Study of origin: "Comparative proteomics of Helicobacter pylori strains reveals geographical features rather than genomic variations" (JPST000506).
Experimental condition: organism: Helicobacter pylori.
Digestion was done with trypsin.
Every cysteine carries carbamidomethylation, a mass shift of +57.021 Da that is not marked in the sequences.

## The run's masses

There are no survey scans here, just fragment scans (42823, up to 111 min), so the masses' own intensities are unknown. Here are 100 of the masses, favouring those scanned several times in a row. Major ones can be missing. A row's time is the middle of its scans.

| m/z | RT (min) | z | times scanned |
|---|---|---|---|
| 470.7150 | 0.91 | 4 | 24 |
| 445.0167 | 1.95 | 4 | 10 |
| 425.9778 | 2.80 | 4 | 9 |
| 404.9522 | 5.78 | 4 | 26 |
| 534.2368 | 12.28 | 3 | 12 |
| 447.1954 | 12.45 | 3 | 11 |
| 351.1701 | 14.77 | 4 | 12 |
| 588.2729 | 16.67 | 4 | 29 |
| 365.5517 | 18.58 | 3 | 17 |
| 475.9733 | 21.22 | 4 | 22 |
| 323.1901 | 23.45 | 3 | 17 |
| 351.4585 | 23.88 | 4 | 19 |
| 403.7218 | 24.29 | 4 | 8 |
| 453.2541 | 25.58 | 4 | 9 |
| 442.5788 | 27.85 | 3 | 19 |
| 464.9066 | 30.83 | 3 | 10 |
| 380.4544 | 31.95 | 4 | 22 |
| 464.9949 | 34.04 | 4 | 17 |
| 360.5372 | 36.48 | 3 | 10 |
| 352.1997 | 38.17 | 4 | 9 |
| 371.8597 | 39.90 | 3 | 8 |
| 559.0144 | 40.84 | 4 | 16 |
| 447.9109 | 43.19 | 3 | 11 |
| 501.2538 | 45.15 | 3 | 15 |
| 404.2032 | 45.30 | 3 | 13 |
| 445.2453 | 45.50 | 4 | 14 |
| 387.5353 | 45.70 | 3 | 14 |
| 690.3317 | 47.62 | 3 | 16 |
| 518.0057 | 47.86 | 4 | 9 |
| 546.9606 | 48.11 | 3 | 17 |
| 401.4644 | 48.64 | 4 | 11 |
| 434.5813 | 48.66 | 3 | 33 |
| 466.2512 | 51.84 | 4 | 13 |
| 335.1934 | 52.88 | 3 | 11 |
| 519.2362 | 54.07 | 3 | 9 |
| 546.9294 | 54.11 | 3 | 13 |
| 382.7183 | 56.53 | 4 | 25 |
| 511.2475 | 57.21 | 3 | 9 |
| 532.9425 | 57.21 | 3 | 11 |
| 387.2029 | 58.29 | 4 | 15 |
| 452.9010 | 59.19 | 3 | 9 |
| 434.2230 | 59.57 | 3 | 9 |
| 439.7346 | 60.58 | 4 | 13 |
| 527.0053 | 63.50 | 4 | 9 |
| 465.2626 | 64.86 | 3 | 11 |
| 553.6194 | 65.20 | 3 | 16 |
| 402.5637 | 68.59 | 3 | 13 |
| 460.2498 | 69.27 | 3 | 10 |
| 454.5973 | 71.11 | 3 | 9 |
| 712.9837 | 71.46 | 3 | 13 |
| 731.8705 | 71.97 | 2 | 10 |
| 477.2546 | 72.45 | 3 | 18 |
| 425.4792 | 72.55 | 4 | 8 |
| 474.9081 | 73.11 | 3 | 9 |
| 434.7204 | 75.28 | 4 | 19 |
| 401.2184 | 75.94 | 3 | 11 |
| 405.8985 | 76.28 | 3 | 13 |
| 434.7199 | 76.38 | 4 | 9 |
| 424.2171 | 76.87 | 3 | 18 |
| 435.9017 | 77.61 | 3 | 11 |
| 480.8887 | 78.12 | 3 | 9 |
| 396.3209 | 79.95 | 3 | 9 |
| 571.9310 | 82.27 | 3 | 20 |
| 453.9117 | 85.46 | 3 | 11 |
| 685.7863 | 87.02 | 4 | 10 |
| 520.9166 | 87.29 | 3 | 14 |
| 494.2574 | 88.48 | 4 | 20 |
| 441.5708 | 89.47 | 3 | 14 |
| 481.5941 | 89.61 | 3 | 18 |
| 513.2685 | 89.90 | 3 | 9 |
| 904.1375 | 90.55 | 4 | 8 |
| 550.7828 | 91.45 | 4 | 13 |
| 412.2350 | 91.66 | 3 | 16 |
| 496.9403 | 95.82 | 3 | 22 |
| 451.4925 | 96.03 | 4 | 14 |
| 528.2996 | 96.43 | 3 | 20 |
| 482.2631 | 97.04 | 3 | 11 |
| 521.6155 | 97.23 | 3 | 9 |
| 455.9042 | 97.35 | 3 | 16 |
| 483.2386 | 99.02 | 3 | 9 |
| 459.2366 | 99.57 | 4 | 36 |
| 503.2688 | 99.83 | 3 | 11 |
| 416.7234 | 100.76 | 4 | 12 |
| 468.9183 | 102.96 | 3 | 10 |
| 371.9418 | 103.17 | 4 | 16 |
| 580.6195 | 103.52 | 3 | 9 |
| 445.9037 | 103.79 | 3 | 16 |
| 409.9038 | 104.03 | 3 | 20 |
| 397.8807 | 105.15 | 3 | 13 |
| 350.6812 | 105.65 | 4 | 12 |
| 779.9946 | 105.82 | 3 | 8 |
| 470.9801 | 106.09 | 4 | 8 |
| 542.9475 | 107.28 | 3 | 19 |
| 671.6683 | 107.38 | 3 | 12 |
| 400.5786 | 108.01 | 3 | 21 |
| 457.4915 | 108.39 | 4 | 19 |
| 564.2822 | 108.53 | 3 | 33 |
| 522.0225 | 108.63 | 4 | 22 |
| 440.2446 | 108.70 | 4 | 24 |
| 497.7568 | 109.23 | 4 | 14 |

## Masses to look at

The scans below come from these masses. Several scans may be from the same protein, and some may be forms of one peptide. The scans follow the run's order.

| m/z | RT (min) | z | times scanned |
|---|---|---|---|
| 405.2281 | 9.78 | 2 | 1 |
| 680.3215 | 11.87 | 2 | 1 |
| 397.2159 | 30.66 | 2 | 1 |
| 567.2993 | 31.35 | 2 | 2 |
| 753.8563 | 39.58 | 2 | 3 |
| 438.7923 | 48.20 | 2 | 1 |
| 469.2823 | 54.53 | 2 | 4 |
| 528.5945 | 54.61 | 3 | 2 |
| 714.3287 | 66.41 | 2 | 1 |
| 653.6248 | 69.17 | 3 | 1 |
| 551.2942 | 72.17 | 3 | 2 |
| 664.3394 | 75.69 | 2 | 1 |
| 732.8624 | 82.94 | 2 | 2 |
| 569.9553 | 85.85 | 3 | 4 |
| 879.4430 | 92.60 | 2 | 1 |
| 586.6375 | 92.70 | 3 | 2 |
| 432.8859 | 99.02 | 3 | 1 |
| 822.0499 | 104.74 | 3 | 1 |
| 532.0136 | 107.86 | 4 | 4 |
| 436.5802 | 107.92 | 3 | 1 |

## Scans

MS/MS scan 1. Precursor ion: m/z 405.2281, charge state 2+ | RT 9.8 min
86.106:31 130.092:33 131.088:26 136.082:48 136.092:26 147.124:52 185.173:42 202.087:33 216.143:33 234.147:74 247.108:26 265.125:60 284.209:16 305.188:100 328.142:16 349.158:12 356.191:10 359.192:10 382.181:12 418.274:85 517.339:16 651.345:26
Top candidate: EYVIASK (prob. 0.98)
Source protein: ABC transporter permease (EC574_00550, A0A0L6D7V0)
Labelled peaks: 234.147 [y2], 305.188 [y3], 418.274 [y4], 517.339 [y5]

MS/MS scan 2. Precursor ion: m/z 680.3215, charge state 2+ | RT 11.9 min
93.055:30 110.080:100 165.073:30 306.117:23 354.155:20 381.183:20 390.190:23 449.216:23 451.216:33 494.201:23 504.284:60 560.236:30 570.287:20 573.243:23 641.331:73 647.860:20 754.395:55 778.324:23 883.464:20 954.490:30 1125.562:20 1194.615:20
Top candidate: M[Oxidation]EEAEIHSEIR (prob. 0.90)
Source protein: Uncharacterized protein (HG562_05715, A0AAE7TRD6)
Labelled peaks: 504.284 [y4], 641.331 [y5], 883.464 [y7], 954.490 [y8]

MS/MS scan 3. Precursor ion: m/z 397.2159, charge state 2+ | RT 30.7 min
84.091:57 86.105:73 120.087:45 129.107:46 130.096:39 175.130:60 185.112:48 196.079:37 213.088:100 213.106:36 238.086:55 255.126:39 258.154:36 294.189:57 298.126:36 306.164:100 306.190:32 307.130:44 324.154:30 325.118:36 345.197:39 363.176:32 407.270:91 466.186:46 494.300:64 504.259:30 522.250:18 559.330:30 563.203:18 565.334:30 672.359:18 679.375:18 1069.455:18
Top candidate: NNASLFK (prob. 0.90)
Source protein: tRNA dimethylallyltransferase (miaA, Q9ZJJ7)
Labelled peaks: 407.270 [y3], 494.300 [y4], 565.334 [y5], 679.375 [y6]

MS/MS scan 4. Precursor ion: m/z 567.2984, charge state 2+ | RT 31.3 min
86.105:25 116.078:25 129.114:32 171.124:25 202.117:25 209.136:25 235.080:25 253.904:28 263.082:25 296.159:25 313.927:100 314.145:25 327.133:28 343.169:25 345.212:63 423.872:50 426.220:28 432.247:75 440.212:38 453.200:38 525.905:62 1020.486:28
Top candidate: LGADM[Oxidation]VVSPTK (prob. 0.90)
Source protein: Potassium channel protein (EGV97_02945, A0A1V3A3V3)
Labelled peaks: 345.212 [y3], 432.247 [y4], 440.212 [b5-CH4SO], 1020.486 [y10]

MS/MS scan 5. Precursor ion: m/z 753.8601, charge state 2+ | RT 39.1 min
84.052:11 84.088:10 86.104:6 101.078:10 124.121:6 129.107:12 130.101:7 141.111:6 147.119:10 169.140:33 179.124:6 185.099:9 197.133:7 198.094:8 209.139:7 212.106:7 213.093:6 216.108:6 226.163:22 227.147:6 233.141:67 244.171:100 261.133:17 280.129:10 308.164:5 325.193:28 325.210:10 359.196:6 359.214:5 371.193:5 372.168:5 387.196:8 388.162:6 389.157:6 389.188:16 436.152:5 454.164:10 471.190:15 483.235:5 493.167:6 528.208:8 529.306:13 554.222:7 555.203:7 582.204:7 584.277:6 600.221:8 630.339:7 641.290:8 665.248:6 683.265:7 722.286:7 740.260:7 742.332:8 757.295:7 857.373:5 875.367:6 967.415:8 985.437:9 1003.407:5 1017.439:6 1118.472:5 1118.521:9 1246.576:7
Top candidate: M[Oxidation]LQTGDNTTGLDPK (prob. 0.90)
Source protein: Uncharacterized protein (HG562_05715, A0AAE7TRD6)
Labelled peaks: 359.196 [y3], 389.188 [b3], 529.306 [y5], 630.339 [y6], 1017.439 [b10-H2O], 1118.521 [y11], 1246.576 [y12]

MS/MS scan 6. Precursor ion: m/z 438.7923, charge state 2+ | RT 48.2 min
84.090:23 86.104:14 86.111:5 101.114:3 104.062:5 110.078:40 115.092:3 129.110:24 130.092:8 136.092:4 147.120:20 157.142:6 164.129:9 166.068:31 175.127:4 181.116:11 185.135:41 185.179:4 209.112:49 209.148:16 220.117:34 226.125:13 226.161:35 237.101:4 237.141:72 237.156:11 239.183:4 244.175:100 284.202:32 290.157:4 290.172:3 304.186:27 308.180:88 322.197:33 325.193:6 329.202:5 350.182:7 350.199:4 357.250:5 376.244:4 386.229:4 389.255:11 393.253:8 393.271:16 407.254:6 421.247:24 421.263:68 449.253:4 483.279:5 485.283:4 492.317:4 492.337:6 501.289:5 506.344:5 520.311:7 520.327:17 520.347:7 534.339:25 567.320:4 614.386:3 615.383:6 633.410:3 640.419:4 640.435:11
Top candidate: VHALVIPK (prob. 0.90)
Source protein: Uncharacterized HIT-like protein HP_0404 (HP_0404, P64382)
Labelled peaks: 357.250 [y3], 389.255 [y7++], 421.263 [b4], 520.327 [b5], 633.410 [b6], 640.435 [y6]

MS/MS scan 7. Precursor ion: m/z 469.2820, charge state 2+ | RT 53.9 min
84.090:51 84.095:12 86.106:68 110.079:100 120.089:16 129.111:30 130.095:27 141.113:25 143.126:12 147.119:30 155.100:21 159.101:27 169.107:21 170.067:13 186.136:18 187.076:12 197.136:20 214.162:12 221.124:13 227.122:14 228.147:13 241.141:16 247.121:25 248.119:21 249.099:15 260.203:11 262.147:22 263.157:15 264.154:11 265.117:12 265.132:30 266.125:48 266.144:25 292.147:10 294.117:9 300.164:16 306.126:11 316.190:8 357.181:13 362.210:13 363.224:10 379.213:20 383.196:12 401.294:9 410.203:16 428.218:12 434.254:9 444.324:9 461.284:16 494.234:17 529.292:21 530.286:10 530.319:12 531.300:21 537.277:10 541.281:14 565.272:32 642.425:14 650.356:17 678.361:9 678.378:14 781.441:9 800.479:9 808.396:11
Top candidate: HQN[Deamidated]ALILK (prob. 0.20); else HQN[Deamidated]ALIIK (prob. 0.20)
I/L variants: identical fragment masses.
Source protein: L-serine dehydratase (sdaA, P56072), if the peptide is right
Labelled peaks (top candidate): 248.119 [b2-H2O], 249.099 [b2-NH3], 266.125 [b2], 537.277 [a5], 565.272 [b5], 678.361 [b6], 800.479 [y7]

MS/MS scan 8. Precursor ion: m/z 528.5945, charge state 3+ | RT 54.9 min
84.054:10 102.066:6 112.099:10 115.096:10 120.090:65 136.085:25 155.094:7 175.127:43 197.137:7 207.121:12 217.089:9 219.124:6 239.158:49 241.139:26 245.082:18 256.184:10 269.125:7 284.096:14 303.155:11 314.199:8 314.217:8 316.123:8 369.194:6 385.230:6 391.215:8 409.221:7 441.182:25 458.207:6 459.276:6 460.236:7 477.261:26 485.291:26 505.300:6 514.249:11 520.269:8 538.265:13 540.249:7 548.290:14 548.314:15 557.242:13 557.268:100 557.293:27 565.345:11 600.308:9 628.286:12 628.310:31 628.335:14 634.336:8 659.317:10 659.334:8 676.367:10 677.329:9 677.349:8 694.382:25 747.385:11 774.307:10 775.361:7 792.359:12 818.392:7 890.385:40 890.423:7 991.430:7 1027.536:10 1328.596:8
Top candidate: VREGDAFDEAYRR (prob. 0.90)
Source protein: Small ribosomal subunit protein bS21 (rpsU, P56028)
Labelled peaks: 314.199 [y2-NH3], 477.261 [y3-NH3], 514.249 [y8++], 540.249 [b5-NH3], 548.290 [y4-NH3], 557.268 [b5], 600.308 [a6], 628.310 [b6], 677.329 [y5-NH3], 775.361 [b7], 792.359 [y6-NH3], 890.385 [b8], 1328.596 [y11]

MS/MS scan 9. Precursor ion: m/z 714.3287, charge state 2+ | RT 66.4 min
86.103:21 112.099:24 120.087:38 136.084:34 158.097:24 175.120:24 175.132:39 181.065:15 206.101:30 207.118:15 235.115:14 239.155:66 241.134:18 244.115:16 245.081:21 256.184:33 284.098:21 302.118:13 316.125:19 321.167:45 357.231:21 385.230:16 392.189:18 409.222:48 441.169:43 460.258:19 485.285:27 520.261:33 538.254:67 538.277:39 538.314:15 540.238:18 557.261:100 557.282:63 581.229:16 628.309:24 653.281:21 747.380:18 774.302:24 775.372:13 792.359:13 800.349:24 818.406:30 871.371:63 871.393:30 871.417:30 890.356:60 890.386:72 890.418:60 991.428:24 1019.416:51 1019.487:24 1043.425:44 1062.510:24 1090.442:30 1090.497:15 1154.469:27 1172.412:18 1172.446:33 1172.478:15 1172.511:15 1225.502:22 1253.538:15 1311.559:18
Relative to scan 8, the neutral mass is about 156.12 Da lighter. Recurring here: scan 8's b5, b6, b7 and b8. Shifted by that mass: scan 8's y11 to 1172.478 (y10 here).
Top candidate: VREGDAFDEAYR (prob. 0.99)
Source protein: Small ribosomal subunit protein bS21 (rpsU, P56028)
Labelled peaks: 175.120 [y1], 239.155 [b2-NH3], 357.231 [a3], 392.189 [y3-NH3], 409.222 [y3], 520.261 [y4-H2O], 538.254 [y4], 540.238 [b5-NH3], 557.261 [b5], 628.309 [b6], 653.281 [y5], 747.380 [a7], 775.372 [b7], 800.349 [y6], 871.393 [y7], 890.386 [b8], 1043.425 [y9], 1090.497 [b10], 1154.469 [y10-H2O], 1172.478 [y10], 1253.538 [b11], 1311.559 [y11-NH3]

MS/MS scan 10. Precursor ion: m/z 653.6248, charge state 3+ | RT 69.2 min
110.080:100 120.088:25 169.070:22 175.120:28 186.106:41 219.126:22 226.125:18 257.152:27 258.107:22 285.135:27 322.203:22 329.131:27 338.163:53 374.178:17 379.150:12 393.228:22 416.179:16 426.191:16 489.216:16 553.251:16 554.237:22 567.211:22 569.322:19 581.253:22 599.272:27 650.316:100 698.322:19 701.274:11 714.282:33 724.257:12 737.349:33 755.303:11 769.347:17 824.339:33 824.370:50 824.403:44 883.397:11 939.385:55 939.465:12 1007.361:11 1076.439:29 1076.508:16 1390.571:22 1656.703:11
Top candidate: NAVHFANEHDSSPCAFR (prob. 0.99)
Source protein: a variant or close relative of 1-deoxy-D-xylulose-5-phosphate synthase (dxs, A0A7K1NZ76)
Labelled peaks: 175.120 [y1], 393.228 [y3], 553.251 [y4], 650.316 [y5], 737.349 [y6], 824.370 [y7], 883.397 [b8], 939.385 [y8], 1076.439 [y9], 1390.571 [y12], 1656.703 [y14-H2O]

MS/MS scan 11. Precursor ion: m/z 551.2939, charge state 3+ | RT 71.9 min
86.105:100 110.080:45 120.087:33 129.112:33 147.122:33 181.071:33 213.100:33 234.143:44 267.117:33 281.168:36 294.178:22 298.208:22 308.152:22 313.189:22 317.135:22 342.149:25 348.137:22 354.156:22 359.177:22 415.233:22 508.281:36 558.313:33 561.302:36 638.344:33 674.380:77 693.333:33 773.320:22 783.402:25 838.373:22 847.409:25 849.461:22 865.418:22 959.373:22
Top candidate: no reliable match

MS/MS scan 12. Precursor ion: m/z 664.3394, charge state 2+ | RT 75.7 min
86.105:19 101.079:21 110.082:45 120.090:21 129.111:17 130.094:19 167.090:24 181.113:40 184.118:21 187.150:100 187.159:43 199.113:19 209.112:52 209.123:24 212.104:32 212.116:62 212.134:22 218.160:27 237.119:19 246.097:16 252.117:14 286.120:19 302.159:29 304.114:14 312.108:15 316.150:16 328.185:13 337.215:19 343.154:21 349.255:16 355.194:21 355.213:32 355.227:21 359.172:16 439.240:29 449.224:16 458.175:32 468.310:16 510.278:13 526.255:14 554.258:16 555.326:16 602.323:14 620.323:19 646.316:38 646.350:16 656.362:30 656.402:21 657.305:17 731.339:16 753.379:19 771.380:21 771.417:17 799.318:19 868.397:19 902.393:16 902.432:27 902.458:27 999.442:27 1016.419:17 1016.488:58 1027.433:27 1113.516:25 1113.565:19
Top candidate: TLPNMDTSLHAK (prob. 0.90)
Source protein: Iron-sulfur cluster-binding protein (DD776_01115, A0A438W3E0)
Labelled peaks: 355.213 [y3], 555.326 [y5], 656.362 [y6], 753.379 [y7-H2O], 902.432 [y8], 999.442 [y9-NH3], 1016.488 [y9], 1113.516 [y10]

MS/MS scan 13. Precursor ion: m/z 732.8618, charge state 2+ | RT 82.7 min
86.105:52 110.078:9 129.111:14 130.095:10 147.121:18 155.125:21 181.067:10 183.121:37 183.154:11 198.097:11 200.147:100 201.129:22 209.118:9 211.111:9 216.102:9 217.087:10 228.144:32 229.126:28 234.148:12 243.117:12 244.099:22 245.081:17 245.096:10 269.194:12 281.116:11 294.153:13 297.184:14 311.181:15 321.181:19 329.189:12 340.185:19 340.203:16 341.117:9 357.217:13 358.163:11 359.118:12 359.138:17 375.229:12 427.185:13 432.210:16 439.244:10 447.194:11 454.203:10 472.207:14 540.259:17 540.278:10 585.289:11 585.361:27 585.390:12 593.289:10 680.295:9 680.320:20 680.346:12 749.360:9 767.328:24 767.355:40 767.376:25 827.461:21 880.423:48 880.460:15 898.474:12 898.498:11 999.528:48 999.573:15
Top candidate: LDENLLSSGSQSSK (prob. 0.99)
Source protein: Thiol:disulfide interchange protein (DD776_02215, A0A083YFU3)
Labelled peaks: 211.111 [b2-H2O], 234.148 [y2], 321.181 [y3], 358.163 [b3], 432.210 [y4-NH3], 472.207 [b4], 585.289 [b5], 593.289 [y6], 680.320 [y7], 767.355 [y8], 880.423 [y9]

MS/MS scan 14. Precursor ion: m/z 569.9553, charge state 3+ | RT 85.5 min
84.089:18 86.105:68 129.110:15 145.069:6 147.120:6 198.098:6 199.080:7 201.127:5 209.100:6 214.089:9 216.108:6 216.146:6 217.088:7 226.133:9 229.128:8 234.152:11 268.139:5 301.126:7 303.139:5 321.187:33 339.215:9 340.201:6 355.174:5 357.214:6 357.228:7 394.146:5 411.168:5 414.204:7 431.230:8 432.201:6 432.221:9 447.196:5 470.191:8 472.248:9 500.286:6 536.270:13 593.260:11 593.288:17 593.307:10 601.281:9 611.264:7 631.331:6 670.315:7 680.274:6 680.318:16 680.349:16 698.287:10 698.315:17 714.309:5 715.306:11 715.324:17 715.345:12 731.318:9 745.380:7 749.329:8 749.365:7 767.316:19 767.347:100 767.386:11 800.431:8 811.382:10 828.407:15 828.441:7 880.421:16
Relative to scan 13, this peptide measures about 243.14 Da heavier. The peaks in common include scan 13's y6, y7, y8 and y9. Moved by the same mass: scan 13's b5 to 828.407 (b7 here).
Top candidate: DKLDENLLSSGSQSSK (prob. 0.99)
Source protein: Thiol:disulfide interchange protein (DD776_02215, A0A083YFU3)
Labelled peaks: 357.214 [b3], 431.230 [y4-H2O], 432.201 [y4-NH3], 472.248 [b4], 536.270 [y5], 593.288 [y6], 601.281 [b5], 680.318 [y7], 698.287 [b6-NH3], 715.324 [b6], 749.329 [y8-H2O], 767.347 [y8], 811.382 [b7-NH3], 828.407 [b7], 880.421 [y9]

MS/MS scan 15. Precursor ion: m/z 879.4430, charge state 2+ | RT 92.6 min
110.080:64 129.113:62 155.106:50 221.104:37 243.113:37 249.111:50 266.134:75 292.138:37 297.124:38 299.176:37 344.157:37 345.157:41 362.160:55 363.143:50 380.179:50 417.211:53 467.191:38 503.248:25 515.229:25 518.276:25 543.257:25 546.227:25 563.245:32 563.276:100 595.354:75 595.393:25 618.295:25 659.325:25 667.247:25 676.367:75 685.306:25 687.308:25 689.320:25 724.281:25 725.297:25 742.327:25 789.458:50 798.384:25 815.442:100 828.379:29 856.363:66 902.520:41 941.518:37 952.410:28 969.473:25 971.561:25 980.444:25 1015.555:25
Top candidate: HQNYQNALILGSGGSAK (prob. 0.90)
Source protein: Shikimate dehydrogenase (NADP(+)) (aroE, A0A1A9HC25)
Labelled peaks: 362.160 [b3-H2O], 363.143 [b3-NH3], 563.276 [y7], 659.325 [y8-NH3], 676.367 [y8], 789.458 [y9], 856.363 [b7], 902.520 [y10], 952.410 [b8-NH3]

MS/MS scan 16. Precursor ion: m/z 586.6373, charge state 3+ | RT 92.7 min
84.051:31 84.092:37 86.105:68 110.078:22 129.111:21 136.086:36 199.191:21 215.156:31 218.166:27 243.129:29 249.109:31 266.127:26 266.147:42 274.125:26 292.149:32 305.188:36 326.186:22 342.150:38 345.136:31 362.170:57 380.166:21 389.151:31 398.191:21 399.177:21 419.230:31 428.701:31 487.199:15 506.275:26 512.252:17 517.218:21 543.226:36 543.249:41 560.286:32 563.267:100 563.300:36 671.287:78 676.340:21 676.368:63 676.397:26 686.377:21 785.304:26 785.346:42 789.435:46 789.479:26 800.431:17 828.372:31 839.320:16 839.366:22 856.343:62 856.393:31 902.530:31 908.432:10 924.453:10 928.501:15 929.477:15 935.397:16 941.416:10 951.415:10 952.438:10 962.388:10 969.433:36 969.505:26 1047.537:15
Top candidate: HQNYQNALILGSGGSAK (prob. 0.99)
Source protein: Shikimate dehydrogenase (NADP(+)) (aroE, A0A1A9HC25)
Labelled peaks: 266.127 [b2], 305.188 [y3], 380.166 [b3], 419.230 [y5], 543.226 [b4], 671.287 [b5], 676.368 [y8], 785.346 [b6], 789.435 [y9], 902.530 [y10], 952.438 [b8-NH3]

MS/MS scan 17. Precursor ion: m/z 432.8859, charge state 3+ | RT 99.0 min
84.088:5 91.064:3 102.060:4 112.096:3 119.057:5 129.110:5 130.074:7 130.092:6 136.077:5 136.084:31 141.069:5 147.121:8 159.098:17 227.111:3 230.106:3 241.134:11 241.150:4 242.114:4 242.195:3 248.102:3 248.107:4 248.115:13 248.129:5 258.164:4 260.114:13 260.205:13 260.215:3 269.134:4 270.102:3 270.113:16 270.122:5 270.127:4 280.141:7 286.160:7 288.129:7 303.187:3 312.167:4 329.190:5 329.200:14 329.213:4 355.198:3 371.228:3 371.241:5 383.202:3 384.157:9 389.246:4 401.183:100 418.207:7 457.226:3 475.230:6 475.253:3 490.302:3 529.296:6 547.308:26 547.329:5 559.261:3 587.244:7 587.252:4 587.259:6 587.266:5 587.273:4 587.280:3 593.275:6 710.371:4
Top candidate: REDWYGTELK (prob. 0.85)
Source protein: D-3-phosphoglycerate dehydrogenase (EGV97_04105, A0A1V3BLR2)
Labelled peaks: 136.077 [imm Y], 371.228 [y3-H2O], 384.157 [b3-NH3], 389.246 [y3], 401.183 [b3], 529.296 [y5-H2O], 547.308 [y5], 559.261 [a4], 587.259 [b4], 710.371 [y6]

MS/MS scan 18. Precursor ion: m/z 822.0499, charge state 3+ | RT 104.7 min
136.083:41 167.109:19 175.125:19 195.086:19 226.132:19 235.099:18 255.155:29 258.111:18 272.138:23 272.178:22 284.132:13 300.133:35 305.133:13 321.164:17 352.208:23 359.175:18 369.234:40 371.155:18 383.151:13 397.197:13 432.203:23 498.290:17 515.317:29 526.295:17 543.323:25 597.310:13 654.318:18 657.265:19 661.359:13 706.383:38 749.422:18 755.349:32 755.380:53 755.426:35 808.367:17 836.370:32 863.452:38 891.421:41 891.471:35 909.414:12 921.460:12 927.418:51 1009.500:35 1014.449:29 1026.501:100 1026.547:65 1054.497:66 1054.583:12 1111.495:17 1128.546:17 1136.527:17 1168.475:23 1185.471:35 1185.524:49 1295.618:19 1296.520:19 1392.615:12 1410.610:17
Top candidate: RCLLYAGGYPKGNSGDTGNNPPR (prob. 0.90)
Source protein: Hop family outer membrane protein HopI (hopI, A0AAE7P8B7)
Labelled peaks: 597.310 [y5], 706.383 [b5], 755.380 [y7], 909.414 [y9-H2O], 927.418 [y9], 1014.449 [y10], 1054.497 [b9], 1111.495 [y11-NH3], 1136.527 [b22-H2O++], 1168.475 [y12-NH3], 1185.524 [y12], 1295.618 [y13-H2O]

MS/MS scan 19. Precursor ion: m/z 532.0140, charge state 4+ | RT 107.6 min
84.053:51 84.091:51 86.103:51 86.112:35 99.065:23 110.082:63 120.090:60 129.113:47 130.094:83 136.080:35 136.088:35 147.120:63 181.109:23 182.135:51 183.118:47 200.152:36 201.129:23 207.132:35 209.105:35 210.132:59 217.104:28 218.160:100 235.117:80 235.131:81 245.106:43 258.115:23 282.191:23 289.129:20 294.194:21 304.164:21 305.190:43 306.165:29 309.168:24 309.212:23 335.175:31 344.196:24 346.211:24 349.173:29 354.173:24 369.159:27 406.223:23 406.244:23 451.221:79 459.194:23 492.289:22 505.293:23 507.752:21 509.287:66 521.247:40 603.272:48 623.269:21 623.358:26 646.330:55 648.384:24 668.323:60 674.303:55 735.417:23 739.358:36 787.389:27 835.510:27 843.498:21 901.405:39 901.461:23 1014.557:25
Top candidate: GSSHPHALNLPM[Oxidation]QAFDASTK (prob. 0.99)
Source protein: a variant or close relative of D-3-phosphoglycerate dehydrogenase (EGV97_04105, A0A1V3BLR2)
Labelled peaks: 369.159 [b4], 406.223 [y4], 451.221 [b9++], 507.752 [b10++], 521.247 [y5], 603.272 [b6], 668.323 [y6], 674.303 [b7], 739.358 [y7], 787.389 [b8]

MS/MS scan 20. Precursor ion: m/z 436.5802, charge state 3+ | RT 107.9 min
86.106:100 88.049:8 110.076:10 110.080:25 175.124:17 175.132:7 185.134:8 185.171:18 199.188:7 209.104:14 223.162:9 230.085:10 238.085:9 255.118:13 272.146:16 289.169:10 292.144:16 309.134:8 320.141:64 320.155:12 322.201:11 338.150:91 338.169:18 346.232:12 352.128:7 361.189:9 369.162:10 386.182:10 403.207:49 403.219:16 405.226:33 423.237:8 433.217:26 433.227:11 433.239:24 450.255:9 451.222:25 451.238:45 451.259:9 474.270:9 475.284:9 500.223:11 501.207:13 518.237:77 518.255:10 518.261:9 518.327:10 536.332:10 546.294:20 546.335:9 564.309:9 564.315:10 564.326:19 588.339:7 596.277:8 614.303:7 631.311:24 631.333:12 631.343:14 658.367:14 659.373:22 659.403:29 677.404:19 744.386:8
Top candidate: EAHIILLDNNR (prob. 0.99)
Source protein: Iron-sulfur cluster-binding protein (DD776_01115, A0A438W3E0)
Labelled peaks: 320.141 [b3-H2O], 338.150 [b3], 386.182 [y3-NH3], 403.207 [y3], 423.237 [a4], 433.217 [b4-H2O], 451.222 [b4], 500.223 [y4-H2O], 501.207 [y4-NH3], 518.237 [y4], 546.294 [b5-H2O], 564.315 [b5], 631.311 [y5], 677.404 [b6], 744.386 [y6]

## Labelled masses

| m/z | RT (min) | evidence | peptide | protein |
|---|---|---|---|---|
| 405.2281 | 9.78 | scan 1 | EYVIASK | ABC transporter permease (A0A0L6D7V0) |
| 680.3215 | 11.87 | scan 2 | M[Oxidation]EEAEIHSEIR | Uncharacterized protein (A0AAE7TRD6) |
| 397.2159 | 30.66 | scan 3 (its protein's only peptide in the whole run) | NNASLFK | miaA (rests on one peptide) |
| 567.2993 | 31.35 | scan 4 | LGADM[Oxidation]VVSPTK | Potassium channel protein (A0A1V3A3V3) |
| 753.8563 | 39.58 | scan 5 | M[Oxidation]LQTGDNTTGLDPK | Uncharacterized protein (A0AAE7TRD6) |
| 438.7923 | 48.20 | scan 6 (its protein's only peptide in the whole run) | VHALVIPK | HP_0404 (rests on one peptide) |
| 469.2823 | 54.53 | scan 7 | HQN[Deamidated]ALILK (only a guess) | sdaA, if the peptide is right |
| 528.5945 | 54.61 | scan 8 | VREGDAFDEAYRR | rpsU |
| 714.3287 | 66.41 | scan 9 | VREGDAFDEAYR | rpsU |
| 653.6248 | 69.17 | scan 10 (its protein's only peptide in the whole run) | NAVHFANEHDSSPCAFR | a variant or close relative of dxs (rests on one peptide) |
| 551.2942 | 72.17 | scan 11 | no label | - |
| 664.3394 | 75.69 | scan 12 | TLPNMDTSLHAK | Iron-sulfur cluster-binding protein (A0A438W3E0) |
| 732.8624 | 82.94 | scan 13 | LDENLLSSGSQSSK | Thiol:disulfide interchange protein (A0A083YFU3) |
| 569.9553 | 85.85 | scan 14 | DKLDENLLSSGSQSSK | Thiol:disulfide interchange protein (A0A083YFU3) |
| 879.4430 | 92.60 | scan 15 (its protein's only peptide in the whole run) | HQNYQNALILGSGGSAK | aroE (rests on one peptide) |
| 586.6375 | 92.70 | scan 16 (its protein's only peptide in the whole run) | HQNYQNALILGSGGSAK | aroE (rests on one peptide) |
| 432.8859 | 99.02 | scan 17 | REDWYGTELK | D-3-phosphoglycerate dehydrogenase (A0A1V3BLR2) |
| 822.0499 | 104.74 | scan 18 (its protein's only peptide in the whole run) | RCLLYAGGYPKGNSGDTGNNPPR | hopI (rests on one peptide) |
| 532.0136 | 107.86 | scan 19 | GSSHPHALNLPM[Oxidation]QAFDASTK | a variant or close relative of D-3-phosphoglycerate dehydrogenase (A0A1V3BLR2) |
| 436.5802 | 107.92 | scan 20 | EAHIILLDNNR | Iron-sulfur cluster-binding protein (A0A438W3E0) |

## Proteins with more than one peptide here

- Scans 2 and 5: 2 peptides of Uncharacterized protein (HG562_05715, A0AAE7TRD6). These scans cover residues 66-76 and 107-120 of its 183 residues.
- Scans 8 and 9: 2 peptides of Small ribosomal subunit protein bS21 (rpsU, P56028). These scans cover residues 6-18 of its 70 residues.
- Scans 12 and 20: 2 peptides of Iron-sulfur cluster-binding protein (DD776_01115, A0A438W3E0). These scans cover residues 289-299 and 460-471 of its 481 residues.
- Scans 13 and 14: 2 peptides of Thiol:disulfide interchange protein (DD776_02215, A0A083YFU3). These scans cover residues 31-46 of its 223 residues.
- Scans 17 and 19: 2 peptides of D-3-phosphoglycerate dehydrogenase (EGV97_04105, A0A1V3BLR2) or of its close relatives.